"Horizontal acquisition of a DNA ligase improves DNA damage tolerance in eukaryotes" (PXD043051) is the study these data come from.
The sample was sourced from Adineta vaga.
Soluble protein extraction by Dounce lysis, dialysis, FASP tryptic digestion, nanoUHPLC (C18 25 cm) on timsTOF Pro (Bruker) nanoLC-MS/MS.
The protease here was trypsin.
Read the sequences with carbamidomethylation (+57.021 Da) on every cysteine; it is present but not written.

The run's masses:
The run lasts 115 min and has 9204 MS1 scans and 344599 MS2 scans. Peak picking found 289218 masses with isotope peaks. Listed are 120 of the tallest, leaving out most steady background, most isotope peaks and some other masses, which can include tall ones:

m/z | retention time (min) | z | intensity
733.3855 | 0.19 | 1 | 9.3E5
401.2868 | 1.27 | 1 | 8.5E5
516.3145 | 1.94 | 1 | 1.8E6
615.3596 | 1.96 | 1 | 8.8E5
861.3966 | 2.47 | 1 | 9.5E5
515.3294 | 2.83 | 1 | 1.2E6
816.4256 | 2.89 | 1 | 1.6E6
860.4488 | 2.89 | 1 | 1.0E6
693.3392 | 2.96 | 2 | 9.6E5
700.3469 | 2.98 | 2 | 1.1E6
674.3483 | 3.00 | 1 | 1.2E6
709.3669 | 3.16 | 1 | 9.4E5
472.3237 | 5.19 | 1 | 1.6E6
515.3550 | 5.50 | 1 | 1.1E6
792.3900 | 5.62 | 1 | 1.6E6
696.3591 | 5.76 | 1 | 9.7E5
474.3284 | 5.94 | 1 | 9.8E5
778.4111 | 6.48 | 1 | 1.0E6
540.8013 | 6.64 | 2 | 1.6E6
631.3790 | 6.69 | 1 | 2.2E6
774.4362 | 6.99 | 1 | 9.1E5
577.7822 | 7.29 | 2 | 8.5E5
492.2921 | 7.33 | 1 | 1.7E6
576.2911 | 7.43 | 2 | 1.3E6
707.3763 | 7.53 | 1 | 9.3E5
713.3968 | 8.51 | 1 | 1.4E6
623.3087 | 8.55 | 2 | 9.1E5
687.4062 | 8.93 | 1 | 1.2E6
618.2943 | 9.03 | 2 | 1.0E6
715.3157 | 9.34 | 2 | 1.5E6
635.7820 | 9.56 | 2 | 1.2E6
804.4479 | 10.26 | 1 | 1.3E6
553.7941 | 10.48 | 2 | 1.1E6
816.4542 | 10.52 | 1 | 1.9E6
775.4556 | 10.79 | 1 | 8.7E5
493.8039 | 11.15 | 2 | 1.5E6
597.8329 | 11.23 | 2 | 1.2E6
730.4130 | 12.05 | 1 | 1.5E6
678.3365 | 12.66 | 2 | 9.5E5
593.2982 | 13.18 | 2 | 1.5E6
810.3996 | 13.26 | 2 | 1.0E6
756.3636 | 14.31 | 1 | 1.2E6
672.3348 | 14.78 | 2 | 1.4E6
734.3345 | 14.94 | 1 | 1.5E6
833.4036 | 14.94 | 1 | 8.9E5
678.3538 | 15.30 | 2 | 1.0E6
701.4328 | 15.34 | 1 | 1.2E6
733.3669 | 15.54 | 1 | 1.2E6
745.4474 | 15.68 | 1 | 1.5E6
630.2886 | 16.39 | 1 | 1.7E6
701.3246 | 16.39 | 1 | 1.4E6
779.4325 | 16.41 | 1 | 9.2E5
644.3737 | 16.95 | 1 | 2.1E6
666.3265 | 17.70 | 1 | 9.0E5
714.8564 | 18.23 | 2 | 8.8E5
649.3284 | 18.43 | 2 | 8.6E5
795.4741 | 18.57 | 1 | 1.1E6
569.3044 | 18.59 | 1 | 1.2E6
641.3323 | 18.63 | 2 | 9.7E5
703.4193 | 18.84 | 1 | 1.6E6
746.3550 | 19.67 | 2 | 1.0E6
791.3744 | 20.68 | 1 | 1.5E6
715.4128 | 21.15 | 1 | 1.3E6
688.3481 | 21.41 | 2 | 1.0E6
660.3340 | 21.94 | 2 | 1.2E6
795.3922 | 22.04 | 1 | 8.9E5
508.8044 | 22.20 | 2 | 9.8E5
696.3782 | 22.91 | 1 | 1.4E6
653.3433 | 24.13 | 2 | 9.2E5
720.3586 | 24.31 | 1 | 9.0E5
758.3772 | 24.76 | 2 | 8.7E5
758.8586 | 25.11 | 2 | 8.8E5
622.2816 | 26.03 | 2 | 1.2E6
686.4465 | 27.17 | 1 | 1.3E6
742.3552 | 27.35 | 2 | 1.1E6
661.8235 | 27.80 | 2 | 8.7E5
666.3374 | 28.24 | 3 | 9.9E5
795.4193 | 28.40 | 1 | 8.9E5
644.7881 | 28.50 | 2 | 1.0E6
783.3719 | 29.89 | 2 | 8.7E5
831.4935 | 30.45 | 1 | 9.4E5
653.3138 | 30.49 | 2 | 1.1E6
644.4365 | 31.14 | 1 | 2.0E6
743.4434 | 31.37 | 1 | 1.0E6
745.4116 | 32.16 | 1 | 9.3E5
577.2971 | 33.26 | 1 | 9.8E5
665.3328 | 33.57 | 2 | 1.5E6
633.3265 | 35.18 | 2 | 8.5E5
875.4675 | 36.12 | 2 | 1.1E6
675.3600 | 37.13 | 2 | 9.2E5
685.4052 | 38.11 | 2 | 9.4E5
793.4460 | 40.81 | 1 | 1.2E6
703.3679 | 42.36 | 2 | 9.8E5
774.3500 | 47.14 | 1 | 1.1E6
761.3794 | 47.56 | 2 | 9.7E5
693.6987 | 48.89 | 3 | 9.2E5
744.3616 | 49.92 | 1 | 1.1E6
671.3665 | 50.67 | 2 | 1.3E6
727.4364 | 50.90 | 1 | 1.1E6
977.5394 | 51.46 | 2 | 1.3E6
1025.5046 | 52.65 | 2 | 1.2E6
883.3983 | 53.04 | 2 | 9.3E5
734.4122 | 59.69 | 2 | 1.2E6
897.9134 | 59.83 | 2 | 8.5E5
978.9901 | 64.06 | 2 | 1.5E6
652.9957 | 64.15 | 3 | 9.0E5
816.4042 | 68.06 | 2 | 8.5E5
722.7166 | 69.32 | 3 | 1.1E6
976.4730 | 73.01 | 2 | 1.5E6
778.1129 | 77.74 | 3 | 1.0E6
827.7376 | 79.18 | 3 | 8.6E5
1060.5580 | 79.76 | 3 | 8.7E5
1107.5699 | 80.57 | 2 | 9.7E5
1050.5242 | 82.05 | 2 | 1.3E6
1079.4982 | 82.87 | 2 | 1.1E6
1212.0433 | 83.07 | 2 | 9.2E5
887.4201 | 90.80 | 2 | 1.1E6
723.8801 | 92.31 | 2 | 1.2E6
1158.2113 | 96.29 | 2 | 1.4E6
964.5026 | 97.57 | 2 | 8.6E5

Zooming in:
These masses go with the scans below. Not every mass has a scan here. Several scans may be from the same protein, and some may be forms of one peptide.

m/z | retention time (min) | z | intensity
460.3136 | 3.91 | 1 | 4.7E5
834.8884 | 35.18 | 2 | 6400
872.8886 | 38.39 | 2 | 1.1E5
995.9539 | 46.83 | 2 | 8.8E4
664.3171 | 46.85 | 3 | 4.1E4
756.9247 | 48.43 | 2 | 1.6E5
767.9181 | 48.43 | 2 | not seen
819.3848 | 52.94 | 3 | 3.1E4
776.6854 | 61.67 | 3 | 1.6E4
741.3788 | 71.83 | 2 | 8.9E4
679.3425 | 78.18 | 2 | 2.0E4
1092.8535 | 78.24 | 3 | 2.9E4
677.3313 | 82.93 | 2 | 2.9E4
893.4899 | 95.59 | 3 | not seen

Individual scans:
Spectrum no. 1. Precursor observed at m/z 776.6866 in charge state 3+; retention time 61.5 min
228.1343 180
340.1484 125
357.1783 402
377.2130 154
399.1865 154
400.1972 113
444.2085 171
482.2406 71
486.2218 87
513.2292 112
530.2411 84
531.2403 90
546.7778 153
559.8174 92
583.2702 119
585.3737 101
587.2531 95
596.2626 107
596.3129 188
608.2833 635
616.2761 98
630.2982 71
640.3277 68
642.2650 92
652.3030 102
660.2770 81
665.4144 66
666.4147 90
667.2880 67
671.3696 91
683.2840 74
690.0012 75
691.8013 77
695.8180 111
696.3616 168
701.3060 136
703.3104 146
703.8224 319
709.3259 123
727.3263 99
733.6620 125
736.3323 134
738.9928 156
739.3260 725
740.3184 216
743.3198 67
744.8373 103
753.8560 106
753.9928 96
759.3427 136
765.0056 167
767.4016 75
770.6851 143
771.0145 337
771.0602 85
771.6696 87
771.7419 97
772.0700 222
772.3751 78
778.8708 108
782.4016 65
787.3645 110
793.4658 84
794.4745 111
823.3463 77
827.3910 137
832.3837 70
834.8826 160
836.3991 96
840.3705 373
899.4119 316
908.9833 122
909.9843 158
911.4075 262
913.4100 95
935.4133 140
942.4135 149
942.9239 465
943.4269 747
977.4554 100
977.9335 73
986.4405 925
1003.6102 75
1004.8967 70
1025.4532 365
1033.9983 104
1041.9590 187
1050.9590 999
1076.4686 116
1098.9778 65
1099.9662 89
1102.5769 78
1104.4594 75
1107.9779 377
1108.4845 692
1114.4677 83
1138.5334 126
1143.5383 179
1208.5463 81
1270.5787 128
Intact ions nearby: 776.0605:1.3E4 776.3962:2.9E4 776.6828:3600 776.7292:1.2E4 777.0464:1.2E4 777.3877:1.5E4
Peak identities:
y3 +TTR	377.2130
y5 +CA	608.2833
y6 +M	739.3260
y7 +T	840.3705
y8 +A	911.4075
y9 +N	1025.4532
y9^2	513.2292
y10 +L	1138.5334
y12^2 +HM	703.8224
y14^2 +YV	834.8826
y15^2 +E	899.4119
y16^2 +S	942.9239
y17^2 +S	986.4405
y18^2 +E	1050.9590
y19^2 +N	1107.9779
y19^3	738.9928
b2 +LN	228.1343
b3 +E	357.1783
b4 +S	444.2085
b5 +S	531.2403
b6 +E	660.2770
b7 +Y	823.3463
b9^2 +VH	530.2411
b11^2 +ML	652.3030
b12^2 +N	709.3259
b13^2 +A	744.8373
y17-NH3^2	977.9335
y18-H2O^2	1041.9590
y19-H2O^2	1098.9778
b3-NH3	340.1484
b6-H2O	642.2650
b10-NH3^2	587.2531
b13-NH3^2	736.3323
precursor-H2O^3	770.6851
precursor-NH3^3	771.0145
int. YVH	400.1972
y16^2 iso1	943.4269
y19^2 iso1	1108.4845
First choice: LNESSEYVHMLNATMCATTR
Est. probability: 99%
Alternatives: none in contention
From: serine--tRNA ligase (EDS130_LOCUS10257, A0A814GAL6, Adineta ricciae)

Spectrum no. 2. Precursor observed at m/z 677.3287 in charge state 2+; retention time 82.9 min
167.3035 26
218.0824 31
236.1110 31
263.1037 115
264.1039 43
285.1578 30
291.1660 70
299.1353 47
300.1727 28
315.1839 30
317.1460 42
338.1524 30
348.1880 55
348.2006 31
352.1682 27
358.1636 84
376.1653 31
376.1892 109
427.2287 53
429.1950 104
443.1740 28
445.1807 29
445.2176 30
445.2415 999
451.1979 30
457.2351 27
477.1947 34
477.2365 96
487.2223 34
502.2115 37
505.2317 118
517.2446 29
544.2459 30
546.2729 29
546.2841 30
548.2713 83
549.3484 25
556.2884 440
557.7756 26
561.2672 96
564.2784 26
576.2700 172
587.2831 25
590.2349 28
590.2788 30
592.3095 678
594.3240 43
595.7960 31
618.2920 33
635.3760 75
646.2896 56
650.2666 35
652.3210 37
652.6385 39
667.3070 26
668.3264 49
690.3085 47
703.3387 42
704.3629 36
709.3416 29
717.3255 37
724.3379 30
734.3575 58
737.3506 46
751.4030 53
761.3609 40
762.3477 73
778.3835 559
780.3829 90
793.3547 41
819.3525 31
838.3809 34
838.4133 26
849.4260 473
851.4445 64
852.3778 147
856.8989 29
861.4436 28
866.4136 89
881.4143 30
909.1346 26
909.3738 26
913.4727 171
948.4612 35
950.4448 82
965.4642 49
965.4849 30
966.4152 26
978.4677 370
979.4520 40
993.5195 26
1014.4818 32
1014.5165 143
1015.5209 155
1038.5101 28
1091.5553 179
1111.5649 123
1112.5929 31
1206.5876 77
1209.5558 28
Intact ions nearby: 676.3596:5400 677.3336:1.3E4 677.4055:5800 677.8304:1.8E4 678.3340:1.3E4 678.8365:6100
Peak identities:
y3 +SGK	291.1660
y4 +G	348.1880
y5 +P	445.2415
y6 +F	592.3095
y7 +W	778.3835
y8 +A	849.4260
y9 +E	978.4677
y10 +L	1091.5553
y10^2	546.2841
y11 +D	1206.5876
b2 +FD	263.1037
b3 +L	376.1892
b4 +E	505.2317
b5 +A	576.2700
b6 +W	762.3477
y5-H2O	427.2287
y7-NH3	761.3609
b4-H2O	487.2223
a4	477.2365
a5	548.2713
a6	734.3575
precursor-H2O^2	668.3264
int. PGSG	299.1353
int. DLE	358.1636
First choice: FDLEAWFPGSGK
Est. probability: 99%
Alternatives: none in contention
From: serine--tRNA ligase (EDS130_LOCUS10257, A0A814GAL6, Adineta ricciae)

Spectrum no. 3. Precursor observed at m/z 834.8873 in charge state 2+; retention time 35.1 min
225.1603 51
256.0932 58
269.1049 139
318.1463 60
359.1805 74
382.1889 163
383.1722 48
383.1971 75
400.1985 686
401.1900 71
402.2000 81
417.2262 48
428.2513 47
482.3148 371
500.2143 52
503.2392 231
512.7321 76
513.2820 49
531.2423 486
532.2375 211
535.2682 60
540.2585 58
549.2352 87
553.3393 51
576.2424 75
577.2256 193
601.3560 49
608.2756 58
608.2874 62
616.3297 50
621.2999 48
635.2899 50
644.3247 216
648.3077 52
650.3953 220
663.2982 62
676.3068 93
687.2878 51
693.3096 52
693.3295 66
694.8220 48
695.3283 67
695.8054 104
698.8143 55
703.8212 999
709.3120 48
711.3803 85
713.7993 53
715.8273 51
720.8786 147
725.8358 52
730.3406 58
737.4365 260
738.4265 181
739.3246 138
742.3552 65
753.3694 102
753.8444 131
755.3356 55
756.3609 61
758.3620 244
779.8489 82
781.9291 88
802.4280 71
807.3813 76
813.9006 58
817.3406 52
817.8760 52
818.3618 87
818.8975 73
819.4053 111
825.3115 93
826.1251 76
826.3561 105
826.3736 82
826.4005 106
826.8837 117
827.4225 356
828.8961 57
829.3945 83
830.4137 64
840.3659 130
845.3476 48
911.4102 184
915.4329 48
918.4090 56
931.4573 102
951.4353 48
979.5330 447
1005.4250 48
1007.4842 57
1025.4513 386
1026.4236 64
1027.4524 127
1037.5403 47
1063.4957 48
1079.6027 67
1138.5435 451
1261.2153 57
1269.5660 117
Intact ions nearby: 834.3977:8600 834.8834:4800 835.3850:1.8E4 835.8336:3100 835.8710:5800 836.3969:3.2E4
Relative to scan 1, the neutral mass is about 659.28 Da lighter. Shared peaks include scan 1's y5, y6, y7, y8, y9, y10 and y12^2.
Peak identities:
y5	608.2874
y6 +M	739.3246
y7 +T	840.3659
y8 +A	911.4102
y9 +N	1025.4513
y10 +L	1138.5435
y11 +M	1269.5660
y11^2	635.2899
y12^2 +H	703.8212
y13^2 +V	753.3694
b3 +YVH	400.1985
b4 +M	531.2423
b5 +L	644.3247
b6 +N	758.3620
b7 +A	829.3945
y12-H2O^2	694.8220
b3-H2O	382.1889
a5	616.3297
precursor-NH3^2	826.3736
y12-H2O^2 iso1	695.3283
First choice: YVHMLNATMCATTR
Est. probability: 99%
Alternatives: none in contention
From: serine--tRNA ligase (EDS130_LOCUS10257, A0A814GAL6, Adineta ricciae)

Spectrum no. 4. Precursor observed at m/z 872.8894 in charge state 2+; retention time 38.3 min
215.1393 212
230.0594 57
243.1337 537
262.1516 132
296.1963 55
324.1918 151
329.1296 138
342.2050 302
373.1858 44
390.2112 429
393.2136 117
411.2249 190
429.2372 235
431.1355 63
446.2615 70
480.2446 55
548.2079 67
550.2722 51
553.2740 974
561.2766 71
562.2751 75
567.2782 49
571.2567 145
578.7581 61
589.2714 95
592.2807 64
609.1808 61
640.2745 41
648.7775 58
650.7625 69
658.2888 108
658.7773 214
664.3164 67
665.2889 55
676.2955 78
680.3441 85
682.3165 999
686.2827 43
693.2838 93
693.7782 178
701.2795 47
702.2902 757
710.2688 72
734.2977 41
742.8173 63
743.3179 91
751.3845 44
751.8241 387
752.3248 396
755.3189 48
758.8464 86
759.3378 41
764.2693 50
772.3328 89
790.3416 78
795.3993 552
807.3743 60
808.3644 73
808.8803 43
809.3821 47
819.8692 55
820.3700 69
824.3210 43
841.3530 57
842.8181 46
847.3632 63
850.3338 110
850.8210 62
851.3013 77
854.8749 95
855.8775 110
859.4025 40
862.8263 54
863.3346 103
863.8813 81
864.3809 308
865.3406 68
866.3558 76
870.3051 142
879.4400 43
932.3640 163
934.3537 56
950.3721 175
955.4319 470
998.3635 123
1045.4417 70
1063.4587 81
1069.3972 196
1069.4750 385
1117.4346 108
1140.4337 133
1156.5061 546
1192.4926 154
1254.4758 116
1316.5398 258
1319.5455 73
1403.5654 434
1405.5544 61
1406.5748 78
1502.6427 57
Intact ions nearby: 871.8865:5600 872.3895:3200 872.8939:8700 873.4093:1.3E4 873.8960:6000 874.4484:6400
Peak identities:
y2 +SR	262.1516
y3 +Q	390.2112
y4 +Y	553.2740
y5 +E	682.3165
y6 +L	795.3993
y7 +C	955.4319
y8 +N	1069.4750
y9 +S	1156.5061
y9^2	578.7581
y10 +C	1316.5398
y10^2	658.7773
y11 +S	1403.5654
y11^2	702.2902
y12 +V	1502.6427
y12^2	751.8241
y13^2 +L	808.3644
b2 +EL	243.1337
b3 +V	342.2050
b4 +S	429.2372
b5 +C	589.2714
b6 +S	676.2955
b7 +N	790.3416
b8 +C	950.3721
b9 +L	1063.4587
b10 +E	1192.4926
y3-NH3	373.1858
y5-NH3	665.2889
y11-H2O^2	693.2838
y11-NH3^2	693.7782
y12-H2O^2	742.8173
y12-NH3^2	743.3179
b3-H2O	324.1918
b4-H2O	411.2249
b5-H2O	571.2567
b6-H2O	658.2888
b7-H2O	772.3328
b8-H2O	932.3640
b9-H2O	1045.4417
a2	215.1393
precursor-H2O^2	863.8813
precursor-NH3^2	864.3809
y12^2 iso1	752.3248
First choice: ELVSCSNCLEYQSR
Est. probability: 99%
Alternatives: none in contention
From: serine--tRNA ligase (EDS130_LOCUS10257, A0A814GAL6, Adineta ricciae)

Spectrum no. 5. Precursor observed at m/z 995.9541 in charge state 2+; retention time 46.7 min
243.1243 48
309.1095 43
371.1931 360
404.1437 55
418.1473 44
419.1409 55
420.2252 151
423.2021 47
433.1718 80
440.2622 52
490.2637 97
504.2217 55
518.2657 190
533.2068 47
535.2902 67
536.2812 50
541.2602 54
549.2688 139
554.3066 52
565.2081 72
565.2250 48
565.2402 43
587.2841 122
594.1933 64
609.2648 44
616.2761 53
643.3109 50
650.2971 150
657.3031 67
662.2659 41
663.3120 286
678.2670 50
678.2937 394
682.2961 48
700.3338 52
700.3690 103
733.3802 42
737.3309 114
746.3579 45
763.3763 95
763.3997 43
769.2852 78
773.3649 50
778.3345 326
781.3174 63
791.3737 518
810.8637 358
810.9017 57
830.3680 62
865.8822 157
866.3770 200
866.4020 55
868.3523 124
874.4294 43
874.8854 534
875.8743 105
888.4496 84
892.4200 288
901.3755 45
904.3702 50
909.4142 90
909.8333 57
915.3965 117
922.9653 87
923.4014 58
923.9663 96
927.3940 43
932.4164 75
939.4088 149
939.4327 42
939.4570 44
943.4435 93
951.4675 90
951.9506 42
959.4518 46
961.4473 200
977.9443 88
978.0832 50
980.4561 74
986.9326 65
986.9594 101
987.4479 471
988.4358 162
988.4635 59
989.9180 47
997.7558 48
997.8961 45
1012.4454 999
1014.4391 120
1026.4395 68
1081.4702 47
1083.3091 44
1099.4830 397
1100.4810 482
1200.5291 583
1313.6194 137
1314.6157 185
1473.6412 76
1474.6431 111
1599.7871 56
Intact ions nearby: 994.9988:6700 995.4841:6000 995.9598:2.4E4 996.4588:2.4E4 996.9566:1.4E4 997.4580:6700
Peak identities:
y3 +SWK	420.2252
y4 +E	549.2688
y5 +N	663.3120
y6 +D	778.3345
y7 +H	915.3965
y8 +P	1012.4454
y9 +S	1099.4830
y10 +T	1200.5291
y11 +I	1313.6194
y11^2	657.3031
y12 +C	1473.6412
y12^2	737.3309
y13^2 +F	810.8637
y14^2 +Q	874.8854
y15^2 +E	939.4088
b3 +IEQ	371.1931
b4 +F	518.2657
b5 +C	678.2937
b6 +I	791.3737
b7 +T	892.4200
y9-H2O	1081.4702
y14-H2O^2	865.8822
y14-NH3^2	866.3770
b6-H2O	773.3649
b7-H2O	874.4294
b8-H2O	961.4473
a4	490.2637
a5	650.2971
a6	763.3763
precursor-H2O^2	986.9594
precursor-NH3^2	987.4479
int. TSPH	423.2021
int. EQFC	565.2081
y9 iso1	1100.4810
y11 iso1	1314.6157
y12 iso1	1474.6431
First choice: IEQFCITSPHDNESWK
Est. probability: 99%
Alternatives: none in contention
From: serine--tRNA ligase (EDS130_LOCUS10257, A0A814GAL6, Adineta ricciae)

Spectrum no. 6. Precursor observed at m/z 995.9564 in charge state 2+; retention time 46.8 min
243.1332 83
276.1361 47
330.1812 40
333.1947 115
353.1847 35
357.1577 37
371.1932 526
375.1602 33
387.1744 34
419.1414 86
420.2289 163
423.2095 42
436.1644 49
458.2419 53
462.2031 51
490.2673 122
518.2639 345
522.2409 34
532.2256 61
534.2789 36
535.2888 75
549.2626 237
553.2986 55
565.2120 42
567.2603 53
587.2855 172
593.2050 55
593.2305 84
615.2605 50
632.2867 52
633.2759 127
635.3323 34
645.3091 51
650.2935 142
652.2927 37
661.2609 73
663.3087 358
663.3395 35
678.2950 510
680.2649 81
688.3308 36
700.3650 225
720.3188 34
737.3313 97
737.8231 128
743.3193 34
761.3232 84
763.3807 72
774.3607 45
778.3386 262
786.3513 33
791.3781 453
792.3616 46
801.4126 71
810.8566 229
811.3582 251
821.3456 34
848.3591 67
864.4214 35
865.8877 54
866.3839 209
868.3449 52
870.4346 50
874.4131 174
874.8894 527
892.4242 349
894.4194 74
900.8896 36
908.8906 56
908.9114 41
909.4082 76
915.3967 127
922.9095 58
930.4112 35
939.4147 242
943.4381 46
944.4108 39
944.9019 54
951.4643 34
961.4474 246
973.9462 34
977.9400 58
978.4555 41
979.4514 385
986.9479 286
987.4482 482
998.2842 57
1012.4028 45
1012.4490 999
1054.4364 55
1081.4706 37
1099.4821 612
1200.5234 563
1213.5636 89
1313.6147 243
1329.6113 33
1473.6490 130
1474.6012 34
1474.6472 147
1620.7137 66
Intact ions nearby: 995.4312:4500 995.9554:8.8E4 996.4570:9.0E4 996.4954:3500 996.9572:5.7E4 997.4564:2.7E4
The same precursor as scan 5 and at about the same time. Shared peaks include that scan's y9, y10, y11, y12, y12^2, y13^2, y14^2 and y15^2.
Peak identities:
y2 +WK	333.1947
y3 +S	420.2289
y4 +E	549.2626
y5 +N	663.3087
y6 +D	778.3386
y7 +H	915.3967
y8 +P	1012.4490
y9 +S	1099.4821
y10 +T	1200.5234
y11 +I	1313.6147
y12 +C	1473.6490
y12^2	737.3313
y13 +F	1620.7137
y13^2	810.8566
y14^2 +Q	874.8894
y15^2 +E	939.4147
b2 +IE	243.1332
b3 +Q	371.1932
b4 +F	518.2639
b5 +C	678.2950
b6 +I	791.3781
b7 +T	892.4242
b8 +S	979.4514
b10 +PH	1213.5636
b13^2 +DNE	786.3513
b15^2 +SW	922.9095
y5-H2O	645.3091
y6-NH3	761.3232
y9-H2O	1081.4706
y14-H2O^2	865.8877
y14-NH3^2	866.3839
y15-H2O^2	930.4112
b3-H2O	353.1847
b5-NH3	661.2609
b6-NH3	774.3607
b7-H2O	874.4131
b8-H2O	961.4474
b14-NH3^2	821.3456
a4	490.2673
a5	650.2935
a6	763.3807
a8	951.4643
precursor-H2O^2	986.9479
precursor-NH3^2	987.4482
int. QF	276.1361
int. QFC	436.1644
int. CITS	462.2031
int. FCIT	522.2409
int. EQFC	565.2120
int. PHDNE	593.2305
int. PHDNES	680.2649
y13^2 iso1	811.3582
y12 iso1	1474.6472
First choice: IEQFCITSPHDNESWK
Est. probability: 99%
Alternatives: none in contention
From: serine--tRNA ligase (EDS130_LOCUS10257, A0A814GAL6, Adineta ricciae)

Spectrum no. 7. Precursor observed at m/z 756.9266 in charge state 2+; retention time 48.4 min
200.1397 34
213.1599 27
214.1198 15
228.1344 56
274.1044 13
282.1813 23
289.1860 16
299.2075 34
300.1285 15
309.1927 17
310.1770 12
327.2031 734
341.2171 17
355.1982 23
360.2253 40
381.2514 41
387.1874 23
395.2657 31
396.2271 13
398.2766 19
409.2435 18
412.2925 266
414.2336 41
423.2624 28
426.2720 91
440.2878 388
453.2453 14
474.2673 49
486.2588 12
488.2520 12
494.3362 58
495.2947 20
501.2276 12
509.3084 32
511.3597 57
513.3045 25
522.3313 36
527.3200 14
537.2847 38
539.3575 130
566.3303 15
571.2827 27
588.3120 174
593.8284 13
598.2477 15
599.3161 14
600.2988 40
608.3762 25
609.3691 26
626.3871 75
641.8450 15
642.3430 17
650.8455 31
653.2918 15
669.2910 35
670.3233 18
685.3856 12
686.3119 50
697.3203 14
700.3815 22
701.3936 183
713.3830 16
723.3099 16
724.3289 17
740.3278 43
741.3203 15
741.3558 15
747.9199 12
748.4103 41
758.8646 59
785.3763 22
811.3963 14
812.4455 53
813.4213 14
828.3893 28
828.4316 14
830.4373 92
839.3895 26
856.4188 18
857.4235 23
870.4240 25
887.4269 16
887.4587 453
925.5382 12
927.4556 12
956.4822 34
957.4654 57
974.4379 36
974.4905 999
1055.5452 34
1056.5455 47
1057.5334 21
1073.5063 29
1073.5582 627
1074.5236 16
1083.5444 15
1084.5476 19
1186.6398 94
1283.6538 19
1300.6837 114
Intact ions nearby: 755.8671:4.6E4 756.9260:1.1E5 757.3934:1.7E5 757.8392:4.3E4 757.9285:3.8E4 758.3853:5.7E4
Peak identities:
y3 +AAK	289.1860
y4 +A	360.2253
y5 +N	474.2673
y6 +N	588.3120
y7 +L	701.3936
y8 +E	830.4373
y9 +G	887.4587
y10 +S	974.4905
y11 +V	1073.5582
y11^2	537.2847
y12 +I	1186.6398
y12^2	593.8284
y13 +N	1300.6837
y13^2	650.8455
y14^2 +V	700.3815
b2 +IV	213.1599
b3 +N	327.2031
b4 +I	440.2878
b5 +V	539.3575
b6 +S	626.3871
b8 +GE	812.4455
b9 +L	925.5382
y2-H2O	200.1397
y6-NH3	571.2827
y9-NH3	870.4240
y10-H2O	956.4822
y10-NH3	957.4654
y11-H2O	1055.5452
y11-NH3	1056.5455
y13-NH3	1283.6538
y13-H2O^2	641.8450
b3-H2O	309.1927
b3-NH3	310.1770
b4-NH3	423.2624
b5-NH3	522.3313
b6-H2O	608.3762
b6-NH3	609.3691
a3	299.2075
a4	412.2925
a5	511.3597
precursor-H2O^2	747.9199
precursor-NH3^2	748.4103
int. VN	214.1198
int. NI	228.1344
int. SGE	274.1044
int. NNA	300.1285
int. SGEL	387.1874
int. NIVS	414.2336
int. VNIV	426.2720
y13-H2O^2 iso1	642.3430
First choice: IVNIVSGELNNAAAK
Est. probability: 99%
Alternatives: none in contention
From: serine--tRNA ligase (EDS130_LOCUS10257, A0A814GAL6, Adineta ricciae)

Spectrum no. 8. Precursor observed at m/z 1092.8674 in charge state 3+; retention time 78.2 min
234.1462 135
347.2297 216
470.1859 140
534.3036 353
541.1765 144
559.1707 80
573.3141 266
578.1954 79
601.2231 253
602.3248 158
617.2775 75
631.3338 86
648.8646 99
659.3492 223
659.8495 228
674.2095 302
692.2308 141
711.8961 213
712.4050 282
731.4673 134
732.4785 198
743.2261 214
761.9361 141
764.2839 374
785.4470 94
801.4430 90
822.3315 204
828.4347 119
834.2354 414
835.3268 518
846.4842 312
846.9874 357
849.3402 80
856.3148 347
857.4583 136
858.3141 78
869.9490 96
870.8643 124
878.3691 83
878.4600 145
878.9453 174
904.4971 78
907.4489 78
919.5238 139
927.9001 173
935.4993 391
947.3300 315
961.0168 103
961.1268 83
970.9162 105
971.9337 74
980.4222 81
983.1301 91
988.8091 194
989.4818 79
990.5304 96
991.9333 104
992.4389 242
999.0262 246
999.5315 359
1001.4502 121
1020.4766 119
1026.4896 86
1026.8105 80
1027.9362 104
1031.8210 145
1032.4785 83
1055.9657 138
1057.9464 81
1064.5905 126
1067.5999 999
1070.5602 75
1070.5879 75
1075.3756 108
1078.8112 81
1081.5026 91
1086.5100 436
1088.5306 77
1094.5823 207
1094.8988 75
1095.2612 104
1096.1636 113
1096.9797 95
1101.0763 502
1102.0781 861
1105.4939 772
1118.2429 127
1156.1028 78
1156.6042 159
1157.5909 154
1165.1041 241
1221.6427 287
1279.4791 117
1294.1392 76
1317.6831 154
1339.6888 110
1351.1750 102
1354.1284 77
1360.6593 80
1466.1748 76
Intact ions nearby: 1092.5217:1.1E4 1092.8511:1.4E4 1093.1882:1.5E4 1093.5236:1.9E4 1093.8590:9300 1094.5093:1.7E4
Peak identities: no ion series assigned
First choice: no reliable match
Part of the spectrum fits: GGSMHMYAPNFYGGNGIVGAQVPLGAGVAFAHK, 3+, precursor 1092.52. Ions: y5 573.3141, b6 601.2231, b7 764.2839, b8 835.3268, y9 857.4583, y11 1067.5999

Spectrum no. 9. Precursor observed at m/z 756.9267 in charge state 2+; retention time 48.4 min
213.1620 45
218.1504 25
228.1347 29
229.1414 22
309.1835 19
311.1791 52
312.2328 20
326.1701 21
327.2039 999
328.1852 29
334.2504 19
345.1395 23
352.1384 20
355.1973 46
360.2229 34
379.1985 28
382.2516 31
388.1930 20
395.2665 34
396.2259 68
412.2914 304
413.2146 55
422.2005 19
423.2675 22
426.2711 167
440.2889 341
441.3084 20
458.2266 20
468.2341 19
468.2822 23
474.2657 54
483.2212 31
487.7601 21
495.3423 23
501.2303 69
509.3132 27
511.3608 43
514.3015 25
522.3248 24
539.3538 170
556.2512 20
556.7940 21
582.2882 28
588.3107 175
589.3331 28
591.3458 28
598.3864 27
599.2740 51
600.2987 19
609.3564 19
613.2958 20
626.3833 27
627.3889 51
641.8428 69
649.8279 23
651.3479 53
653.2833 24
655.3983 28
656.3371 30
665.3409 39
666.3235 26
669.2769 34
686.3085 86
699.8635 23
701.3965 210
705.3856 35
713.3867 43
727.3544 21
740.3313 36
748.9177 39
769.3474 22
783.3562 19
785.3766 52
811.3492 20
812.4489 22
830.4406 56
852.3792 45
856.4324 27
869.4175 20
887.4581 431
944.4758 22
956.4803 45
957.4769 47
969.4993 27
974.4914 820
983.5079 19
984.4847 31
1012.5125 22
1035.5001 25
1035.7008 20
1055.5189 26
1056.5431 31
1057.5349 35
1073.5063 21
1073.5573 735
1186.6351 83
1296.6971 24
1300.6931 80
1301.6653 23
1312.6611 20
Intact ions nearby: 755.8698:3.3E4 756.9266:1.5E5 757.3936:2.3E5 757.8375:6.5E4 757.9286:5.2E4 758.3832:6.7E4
Same precursor as scan 7 and at about the same time. Recurring here: scan 7's y6, y7, y8, y9, y10, y11, y12 and y13.
Peak identities:
y2 +AK	218.1504
y4 +AA	360.2229
y5 +N	474.2657
y6 +N	588.3107
y7 +L	701.3965
y8 +E	830.4406
y9 +G	887.4581
y10 +S	974.4914
y11 +V	1073.5573
y12 +I	1186.6351
y13 +N	1300.6931
b2 +IV	213.1620
b3 +N	327.2039
b4 +I	440.2889
b5 +V	539.3538
b6 +S	626.3833
b8 +GE	812.4489
y10-H2O	956.4803
y10-NH3	957.4769
y11-NH3	1056.5431
y13-H2O^2	641.8428
b4-NH3	423.2675
b5-NH3	522.3248
b6-NH3	609.3564
a4	412.2914
a5	511.3608
int. NI	228.1347
int. LNNA	413.2146
int. VNIV	426.2711
First choice: IVNIVSGELNNAAAK
Est. probability: 99%
Alternatives: none in contention
From: serine--tRNA ligase (EDS130_LOCUS10257, A0A814GAL6, Adineta ricciae)

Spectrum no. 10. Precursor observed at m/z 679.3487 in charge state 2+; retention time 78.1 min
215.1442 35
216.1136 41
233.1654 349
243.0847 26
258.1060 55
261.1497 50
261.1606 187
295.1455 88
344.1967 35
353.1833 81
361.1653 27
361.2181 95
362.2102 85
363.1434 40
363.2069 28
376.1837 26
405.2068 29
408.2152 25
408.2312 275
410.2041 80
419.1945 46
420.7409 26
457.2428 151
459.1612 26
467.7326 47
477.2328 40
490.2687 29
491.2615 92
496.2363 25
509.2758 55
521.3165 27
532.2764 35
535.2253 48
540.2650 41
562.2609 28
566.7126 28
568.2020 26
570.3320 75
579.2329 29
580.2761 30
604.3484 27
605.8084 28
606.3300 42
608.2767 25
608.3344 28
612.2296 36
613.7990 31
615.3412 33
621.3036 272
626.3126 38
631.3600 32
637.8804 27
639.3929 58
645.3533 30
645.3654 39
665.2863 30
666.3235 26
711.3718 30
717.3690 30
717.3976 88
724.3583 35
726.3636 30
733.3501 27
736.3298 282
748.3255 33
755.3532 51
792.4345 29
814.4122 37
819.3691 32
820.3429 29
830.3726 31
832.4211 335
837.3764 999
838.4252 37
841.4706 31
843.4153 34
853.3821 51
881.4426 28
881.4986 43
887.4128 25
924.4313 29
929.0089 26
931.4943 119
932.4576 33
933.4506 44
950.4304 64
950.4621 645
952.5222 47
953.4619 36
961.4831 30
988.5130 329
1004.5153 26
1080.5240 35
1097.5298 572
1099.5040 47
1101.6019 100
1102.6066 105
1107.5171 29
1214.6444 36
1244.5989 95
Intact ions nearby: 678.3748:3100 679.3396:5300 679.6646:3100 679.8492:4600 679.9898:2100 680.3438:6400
Peak identities:
y3 +VSR	361.2181
y4 +E	490.2687
y5 +M	621.3036
y6 +D	736.3298
y7 +T	837.3764
y7^2	419.1945
y8 +L	950.4621
y9 +F	1097.5298
y10 +F	1244.5989
b2 +IF	261.1606
b3 +F	408.2312
b4 +L	521.3165
y3-NH3	344.1967
y7-H2O	819.3691
y7-NH3	820.3429
y8-H2O	932.4576
y9-H2O^2	540.2650
y10-H2O^2	613.7990
b5-H2O	604.3484
a2	233.1654
int. FF	295.1455
int. FLT	362.2102
int. FLTD	477.2328
int. FFLT	509.2758
First choice: IFFLTDMEVSR
Est. probability: 99%
Alternatives: none in contention
From: RING-type domain-containing protein (JYZ213_LOCUS16879, A0A814I1B5, Adineta steineri)

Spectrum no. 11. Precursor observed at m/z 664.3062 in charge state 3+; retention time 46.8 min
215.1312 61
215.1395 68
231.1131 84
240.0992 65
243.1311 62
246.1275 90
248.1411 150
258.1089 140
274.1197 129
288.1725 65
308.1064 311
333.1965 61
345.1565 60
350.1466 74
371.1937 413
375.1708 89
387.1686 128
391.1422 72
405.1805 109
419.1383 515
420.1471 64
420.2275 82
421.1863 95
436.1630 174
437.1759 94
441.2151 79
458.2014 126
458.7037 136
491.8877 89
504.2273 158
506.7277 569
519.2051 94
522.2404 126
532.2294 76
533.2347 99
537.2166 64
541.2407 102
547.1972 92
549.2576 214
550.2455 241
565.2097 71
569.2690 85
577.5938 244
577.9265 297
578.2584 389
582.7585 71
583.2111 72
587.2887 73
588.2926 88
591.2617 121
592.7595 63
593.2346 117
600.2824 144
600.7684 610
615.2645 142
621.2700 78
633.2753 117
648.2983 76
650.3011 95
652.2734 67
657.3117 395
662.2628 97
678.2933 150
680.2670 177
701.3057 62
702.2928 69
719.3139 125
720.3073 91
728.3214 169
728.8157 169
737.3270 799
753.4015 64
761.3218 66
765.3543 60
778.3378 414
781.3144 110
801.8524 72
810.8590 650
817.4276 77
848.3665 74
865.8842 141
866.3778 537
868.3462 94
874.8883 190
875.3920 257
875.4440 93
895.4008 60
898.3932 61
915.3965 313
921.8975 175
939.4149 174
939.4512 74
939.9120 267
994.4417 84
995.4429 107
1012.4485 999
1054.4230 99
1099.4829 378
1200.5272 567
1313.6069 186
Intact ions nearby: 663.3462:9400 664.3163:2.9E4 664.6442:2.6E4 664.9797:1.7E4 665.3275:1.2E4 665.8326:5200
Same neutral mass as scan 6, in a different charge state and at about the same time. Recurring here: that scan's y8, y9, y10, y11, y12^2, y13^2, y14^2 and y15^2.
Peak identities:
y2 +WK	333.1965
y3 +S	420.2275
y6 +DNE	778.3378
y7 +H	915.3965
y7^2	458.2014
y8 +P	1012.4485
y8^2	506.7277
y9 +S	1099.4829
y9^2	550.2455
y10 +T	1200.5272
y10^2	600.7684
y11 +I	1313.6069
y11^2	657.3117
y12^2 +C	737.3270
y13^2 +F	810.8590
y14^2 +Q	874.8883
y15^2 +E	939.4149
b2 +IE	243.1311
b3 +Q	371.1937
b5 +FC	678.2933
y8-H2O	994.4417
y9-H2O^2	541.2407
y11-H2O^2	648.2983
y12-H2O^2	728.3214
y12-NH3^2	728.8157
y13-H2O^2	801.8524
y14-H2O^2	865.8842
y14-NH3^2	866.3778
b7-NH3	875.3920
a2	215.1395
a5	650.3011
int. EQ-H2O	240.0992
int. EQ	258.1089
int. SW	274.1197
int. FC	308.1064
int. PHD	350.1466
int. CIT	375.1708
int. EQF-H2O	387.1686
int. EQF	405.1805
int. QFC	436.1630
int. SPHD	437.1759
int. FCIT	522.2404
int. EQFC	565.2097
int. PHDNE	593.2346
int. PHDNES	680.2670
y7^2 iso1	458.7037
y15^2 iso1	939.9120
First choice: IEQFCITSPHDNESWK
Est. probability: 99%
Alternatives: none in contention
From: serine--tRNA ligase (EDS130_LOCUS10257, A0A814GAL6, Adineta ricciae)

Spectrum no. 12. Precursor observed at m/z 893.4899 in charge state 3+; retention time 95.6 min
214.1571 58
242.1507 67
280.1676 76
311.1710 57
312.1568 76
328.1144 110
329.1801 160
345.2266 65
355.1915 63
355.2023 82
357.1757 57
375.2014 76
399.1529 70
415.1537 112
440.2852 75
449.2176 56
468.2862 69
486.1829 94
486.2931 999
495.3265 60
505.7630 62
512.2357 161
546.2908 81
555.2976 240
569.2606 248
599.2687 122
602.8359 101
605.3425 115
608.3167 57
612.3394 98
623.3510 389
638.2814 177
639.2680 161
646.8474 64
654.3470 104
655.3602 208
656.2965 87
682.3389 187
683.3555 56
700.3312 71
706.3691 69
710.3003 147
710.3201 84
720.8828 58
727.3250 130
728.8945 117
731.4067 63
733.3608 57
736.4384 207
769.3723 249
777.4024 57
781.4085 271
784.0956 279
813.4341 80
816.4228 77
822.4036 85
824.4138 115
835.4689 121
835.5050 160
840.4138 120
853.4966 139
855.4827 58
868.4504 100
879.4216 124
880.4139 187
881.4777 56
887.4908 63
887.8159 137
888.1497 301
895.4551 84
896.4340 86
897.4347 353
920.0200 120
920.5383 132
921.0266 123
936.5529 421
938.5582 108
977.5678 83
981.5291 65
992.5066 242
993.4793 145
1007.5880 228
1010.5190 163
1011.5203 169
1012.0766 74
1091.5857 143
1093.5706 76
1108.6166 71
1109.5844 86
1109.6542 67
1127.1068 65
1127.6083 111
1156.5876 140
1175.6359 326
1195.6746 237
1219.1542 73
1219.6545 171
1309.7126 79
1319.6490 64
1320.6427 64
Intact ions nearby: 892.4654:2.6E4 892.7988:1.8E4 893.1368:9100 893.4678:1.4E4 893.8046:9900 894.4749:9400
Peak identities:
y4	486.2931
y5 +H	623.3510
y6 +L	736.4384
y7 +V	835.5050
y8 +T	936.5529
y9 +A	1007.5880
y11 +ST	1195.6746
y12 +N	1309.7126
y12^2	655.3602
y13^2 +F	728.8945
y17^2	920.0200
y19^2 +AL	1012.0766
y21^2 +DD	1127.1068
y22^2 +P	1175.6359
y22^3	784.0956
y23^2 +S	1219.1542
b2 +QL	242.1507
b3 +S	329.1801
b6 +PDD	656.2965
b7 +A	727.3250
b8 +L	840.4138
b9 +G	897.4347
b10 +I	1010.5190
b11 +V	1109.5844
y4-H2O	468.2862
y5-H2O	605.3425
y12-NH3^2	646.8474
b3-H2O	311.1710
b3-NH3	312.1568
b6-H2O	638.2814
b6-NH3	639.2680
b7-NH3	710.3003
b8-H2O	822.4036
b9-H2O	879.4216
b9-NH3	880.4139
b10-H2O	992.5066
b10-NH3	993.4793
b11-H2O	1091.5857
a2	214.1571
precursor-H2O^3	887.4908
precursor-NH3^3	887.8159
int. PDD	328.1144
int. DALG	357.1757
int. LFN	375.2014
int. PDDA	399.1529
int. PDDAL	512.2357
int. PDDALG	569.2606
precursor-NH3^3 iso1	888.1497
b10 iso1	1011.5203
y21^2 iso1	1127.6083
y23^2 iso1	1219.6545
First choice: QLSPDDALGIVLFNSTATVLHPIEK
Est. probability: 99%
Alternatives: none in contention
From: RING-type domain-containing protein (JYZ213_LOCUS16879, A0A814I1B5, Adineta steineri)

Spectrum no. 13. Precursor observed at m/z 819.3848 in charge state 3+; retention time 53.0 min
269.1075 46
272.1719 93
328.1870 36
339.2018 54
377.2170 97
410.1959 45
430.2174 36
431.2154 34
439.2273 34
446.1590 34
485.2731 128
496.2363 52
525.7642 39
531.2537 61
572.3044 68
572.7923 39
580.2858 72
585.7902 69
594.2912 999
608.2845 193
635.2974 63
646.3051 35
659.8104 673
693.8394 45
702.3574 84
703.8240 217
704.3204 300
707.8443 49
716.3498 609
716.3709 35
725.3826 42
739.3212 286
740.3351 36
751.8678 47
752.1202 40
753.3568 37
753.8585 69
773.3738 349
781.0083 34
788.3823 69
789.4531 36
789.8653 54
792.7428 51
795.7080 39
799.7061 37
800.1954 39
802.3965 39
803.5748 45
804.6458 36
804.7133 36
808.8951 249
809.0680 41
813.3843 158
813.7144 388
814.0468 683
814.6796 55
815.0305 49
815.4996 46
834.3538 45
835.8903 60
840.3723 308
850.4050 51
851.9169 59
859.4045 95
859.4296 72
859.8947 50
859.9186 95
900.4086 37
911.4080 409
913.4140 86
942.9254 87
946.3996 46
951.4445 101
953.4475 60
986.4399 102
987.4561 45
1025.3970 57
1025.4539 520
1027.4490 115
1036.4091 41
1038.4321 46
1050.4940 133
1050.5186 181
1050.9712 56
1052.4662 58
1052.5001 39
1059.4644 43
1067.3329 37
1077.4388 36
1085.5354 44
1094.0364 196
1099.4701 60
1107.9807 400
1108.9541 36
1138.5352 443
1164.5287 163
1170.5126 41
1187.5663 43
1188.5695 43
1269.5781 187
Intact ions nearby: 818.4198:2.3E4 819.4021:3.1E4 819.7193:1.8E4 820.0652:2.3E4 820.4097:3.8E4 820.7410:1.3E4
Compared with scan 1, this peptide measures about 128.09 Da heavier. Recurring here: that scan's y8, y9, y10, y12^2, y16^2, y17^2, y18^2 and y19^2. Shifted by that mass, divided by the ion's charge: scan 1's b3 to 485.2731 (b4 here), b4 to 572.3044 (b5 here), b6 to 788.3823 (b7 here), b7 to 951.4445 (b8 here), b9^2 to 594.2912 (b10^2 here).
Peak identities:
y3 +TTR	377.2170
y5 +CA	608.2845
y6 +M	739.3212
y7 +T	840.3723
y8 +A	911.4080
y9 +N	1025.4539
y10 +L	1138.5352
y11 +M	1269.5781
y11^2	635.2974
y12^2 +H	703.8240
y13^2 +V	753.3568
y16^2 +SEY	942.9254
y17^2 +S	986.4399
y18^2 +E	1050.9712
y19^2 +N	1107.9807
y20^2 +L	1164.5287
b4	485.2731
b5 +S	572.3044
b7 +SE	788.3823
b8 +Y	951.4445
b9 +V	1050.5186
b9^2	525.7642
b10 +H	1187.5663
b10^2	594.2912
b11^2 +M	659.8104
b12^2 +L	716.3498
b13^2 +N	773.3738
b14^2 +A	808.8951
b15^2 +T	859.4045
y19-NH3^2	1099.4701
b3-NH3	339.2018
b12-NH3^2	707.8443
b15-H2O^2	850.4050
precursor-H2O^3	813.3843
precursor-NH3^3	813.7144
int. HM	269.1075
int. HMLN	496.2363
y12^2 iso1	704.3204
precursor-NH3^3 iso1	814.0468
b10 iso1	1188.5695
First choice: KLNESSEYVHMLNATMCATTR
Est. probability: 99%
Alternatives: none in contention
From: serine--tRNA ligase (EDS130_LOCUS10257, A0A814GAL6, Adineta ricciae)

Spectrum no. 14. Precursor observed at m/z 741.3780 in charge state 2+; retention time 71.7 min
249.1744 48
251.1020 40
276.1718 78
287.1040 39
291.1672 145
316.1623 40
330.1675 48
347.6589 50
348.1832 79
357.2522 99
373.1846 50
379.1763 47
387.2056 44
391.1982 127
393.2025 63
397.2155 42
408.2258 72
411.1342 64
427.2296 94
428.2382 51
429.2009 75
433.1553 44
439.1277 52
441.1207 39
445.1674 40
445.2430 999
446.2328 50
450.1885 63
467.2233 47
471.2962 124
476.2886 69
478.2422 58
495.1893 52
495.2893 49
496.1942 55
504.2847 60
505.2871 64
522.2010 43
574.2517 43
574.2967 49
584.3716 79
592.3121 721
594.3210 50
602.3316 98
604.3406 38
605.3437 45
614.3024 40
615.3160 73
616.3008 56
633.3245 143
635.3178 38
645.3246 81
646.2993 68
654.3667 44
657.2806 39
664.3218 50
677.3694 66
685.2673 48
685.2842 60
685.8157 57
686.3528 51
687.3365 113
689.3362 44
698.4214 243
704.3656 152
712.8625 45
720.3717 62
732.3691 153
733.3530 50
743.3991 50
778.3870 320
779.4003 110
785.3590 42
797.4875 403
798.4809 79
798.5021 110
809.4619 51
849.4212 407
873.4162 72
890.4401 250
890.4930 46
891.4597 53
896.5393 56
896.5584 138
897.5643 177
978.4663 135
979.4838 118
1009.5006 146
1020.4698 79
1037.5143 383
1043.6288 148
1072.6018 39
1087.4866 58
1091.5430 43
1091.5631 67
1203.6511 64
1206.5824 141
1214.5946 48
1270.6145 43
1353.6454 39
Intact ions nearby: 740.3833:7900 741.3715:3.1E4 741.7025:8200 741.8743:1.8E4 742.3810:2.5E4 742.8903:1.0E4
Relative to scan 2, this peptide measures about 128.10 Da heavier. Shared peaks include scan 2's y4, y5, y6, y7, y8, y9, y10 and y11. Moved by the same mass: that scan's b2 to 391.1982 (b3 here), b3 to 504.2847 (b4 here), b4 to 633.3245 (b5 here), b5 to 704.3656 (b6 here), b6 to 890.4401 (b7 here).
Peak identities:
y3 +SGK	291.1672
y4 +G	348.1832
y5 +P	445.2430
y6 +F	592.3121
y7 +W	778.3870
y8 +A	849.4212
y9 +E	978.4663
y10 +L	1091.5430
y11 +D	1206.5824
y12 +F	1353.6454
b2 +KF	276.1718
b3 +D	391.1982
b4 +L	504.2847
b5 +E	633.3245
b6 +A	704.3656
b7 +W	890.4401
b8 +F	1037.5143
y5-H2O	427.2296
y6-H2O	574.2967
b3-H2O	373.1846
b5-H2O	615.3160
b5-NH3	616.3008
b6-H2O	686.3528
b6-NH3	687.3365
b7-NH3	873.4162
b8-NH3	1020.4698
a4	476.2886
precursor-H2O^2	732.3691
int. DLEA	429.2009
First choice: KFDLEAWFPGSGK
Est. probability: 99%
Alternatives: none in contention
From: serine--tRNA ligase (EDS130_LOCUS10257, A0A814GAL6, Adineta ricciae)

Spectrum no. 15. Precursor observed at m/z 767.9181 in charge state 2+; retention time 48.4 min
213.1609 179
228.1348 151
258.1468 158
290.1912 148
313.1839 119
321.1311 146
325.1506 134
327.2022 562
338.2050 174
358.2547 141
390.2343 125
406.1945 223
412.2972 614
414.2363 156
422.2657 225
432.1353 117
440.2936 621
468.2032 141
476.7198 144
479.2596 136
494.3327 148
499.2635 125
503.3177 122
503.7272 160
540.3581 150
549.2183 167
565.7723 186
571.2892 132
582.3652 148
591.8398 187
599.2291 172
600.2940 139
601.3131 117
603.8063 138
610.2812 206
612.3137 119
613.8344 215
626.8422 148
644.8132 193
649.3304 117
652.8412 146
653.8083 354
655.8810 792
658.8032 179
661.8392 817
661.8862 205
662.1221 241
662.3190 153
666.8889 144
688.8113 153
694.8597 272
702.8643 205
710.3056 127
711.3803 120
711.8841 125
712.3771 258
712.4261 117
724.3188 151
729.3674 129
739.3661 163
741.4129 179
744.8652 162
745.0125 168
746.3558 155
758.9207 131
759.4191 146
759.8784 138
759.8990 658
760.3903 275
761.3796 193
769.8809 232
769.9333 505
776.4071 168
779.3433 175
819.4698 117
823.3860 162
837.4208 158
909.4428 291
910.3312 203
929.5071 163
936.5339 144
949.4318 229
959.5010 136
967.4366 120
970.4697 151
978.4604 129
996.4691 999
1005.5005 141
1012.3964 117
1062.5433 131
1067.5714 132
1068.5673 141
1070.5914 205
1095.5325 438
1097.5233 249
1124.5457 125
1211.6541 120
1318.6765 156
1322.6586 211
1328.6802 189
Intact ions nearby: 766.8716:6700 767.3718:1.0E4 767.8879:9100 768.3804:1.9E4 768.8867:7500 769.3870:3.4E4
Peak identities:
y9	909.4428
y10 +S	996.4691
y11 +V	1095.5325
y13 +NI	1322.6586
y13^2	661.8392
y14^2 +V	711.3803
b2 +IV	213.1609
b3 +N	327.2022
b4 +I	440.2936
y6-NH3	571.2892
y10-H2O	978.4604
y13-H2O^2	652.8412
y14-NH3^2	702.8643
b9-H2O	929.5071
precursor-H2O^2	758.9207
int. NIVS	414.2363
y14^2 iso1	711.8841
precursor-H2O^2 iso1	759.4191
First choice: IVNIVSGELNNAAAK with a sodium ion in place of a proton (+21.982 Da) (unlocalised)
Est. probability: 40%
Alternatives: none in contention
From: serine--tRNA ligase (EDS130_LOCUS10257, A0A814GAL6, Adineta ricciae), if the peptide is right

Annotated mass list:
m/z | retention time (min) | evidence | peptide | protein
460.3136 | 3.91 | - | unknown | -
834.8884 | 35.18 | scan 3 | YVHMLNATMCATTR | serine--tRNA ligase (A0A814GAL6)
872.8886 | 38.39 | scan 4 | ELVSCSNCLEYQSR | serine--tRNA ligase (A0A814GAL6)
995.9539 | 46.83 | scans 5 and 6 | IEQFCITSPHDNESWK | serine--tRNA ligase (A0A814GAL6)
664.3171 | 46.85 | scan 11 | IEQFCITSPHDNESWK | serine--tRNA ligase (A0A814GAL6)
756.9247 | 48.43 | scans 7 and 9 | IVNIVSGELNNAAAK | serine--tRNA ligase (A0A814GAL6)
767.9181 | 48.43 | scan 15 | IVNIVSGELNNAAAK and a sodium ion in place of a proton (+21.982 Da), position not fixed by the fragments (only a guess) | serine--tRNA ligase (A0A814GAL6), if the peptide is right
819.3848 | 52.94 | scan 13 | KLNESSEYVHMLNATMCATTR | serine--tRNA ligase (A0A814GAL6)
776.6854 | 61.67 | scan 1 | LNESSEYVHMLNATMCATTR | serine--tRNA ligase (A0A814GAL6)
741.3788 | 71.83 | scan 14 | KFDLEAWFPGSGK | serine--tRNA ligase (A0A814GAL6)
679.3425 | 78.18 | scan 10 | IFFLTDMEVSR | RING-type domain-containing protein (A0A814I1B5)
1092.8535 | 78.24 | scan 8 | unknown | -
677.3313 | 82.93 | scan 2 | FDLEAWFPGSGK | serine--tRNA ligase (A0A814GAL6)
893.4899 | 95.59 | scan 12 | QLSPDDALGIVLFNSTATVLHPIEK | RING-type domain-containing protein (A0A814I1B5)

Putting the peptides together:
- Scans 1, 2, 3, 4, 5, 6, 7, 9, 11, 13 and 14: 8 peptides of serine--tRNA ligase (EDS130_LOCUS10257, A0A814GAL6, Adineta ricciae). These scans cover residues 323-338, 360-387, 390-403 and 414-434 of its 488 residues. Scan 15 may belong here too.
- Scans 10 and 12: 2 peptides of RING-type domain-containing protein (JYZ213_LOCUS16879, A0A814I1B5, Adineta steineri). These scans cover residues 162-186 and 238-248 of its 979 residues.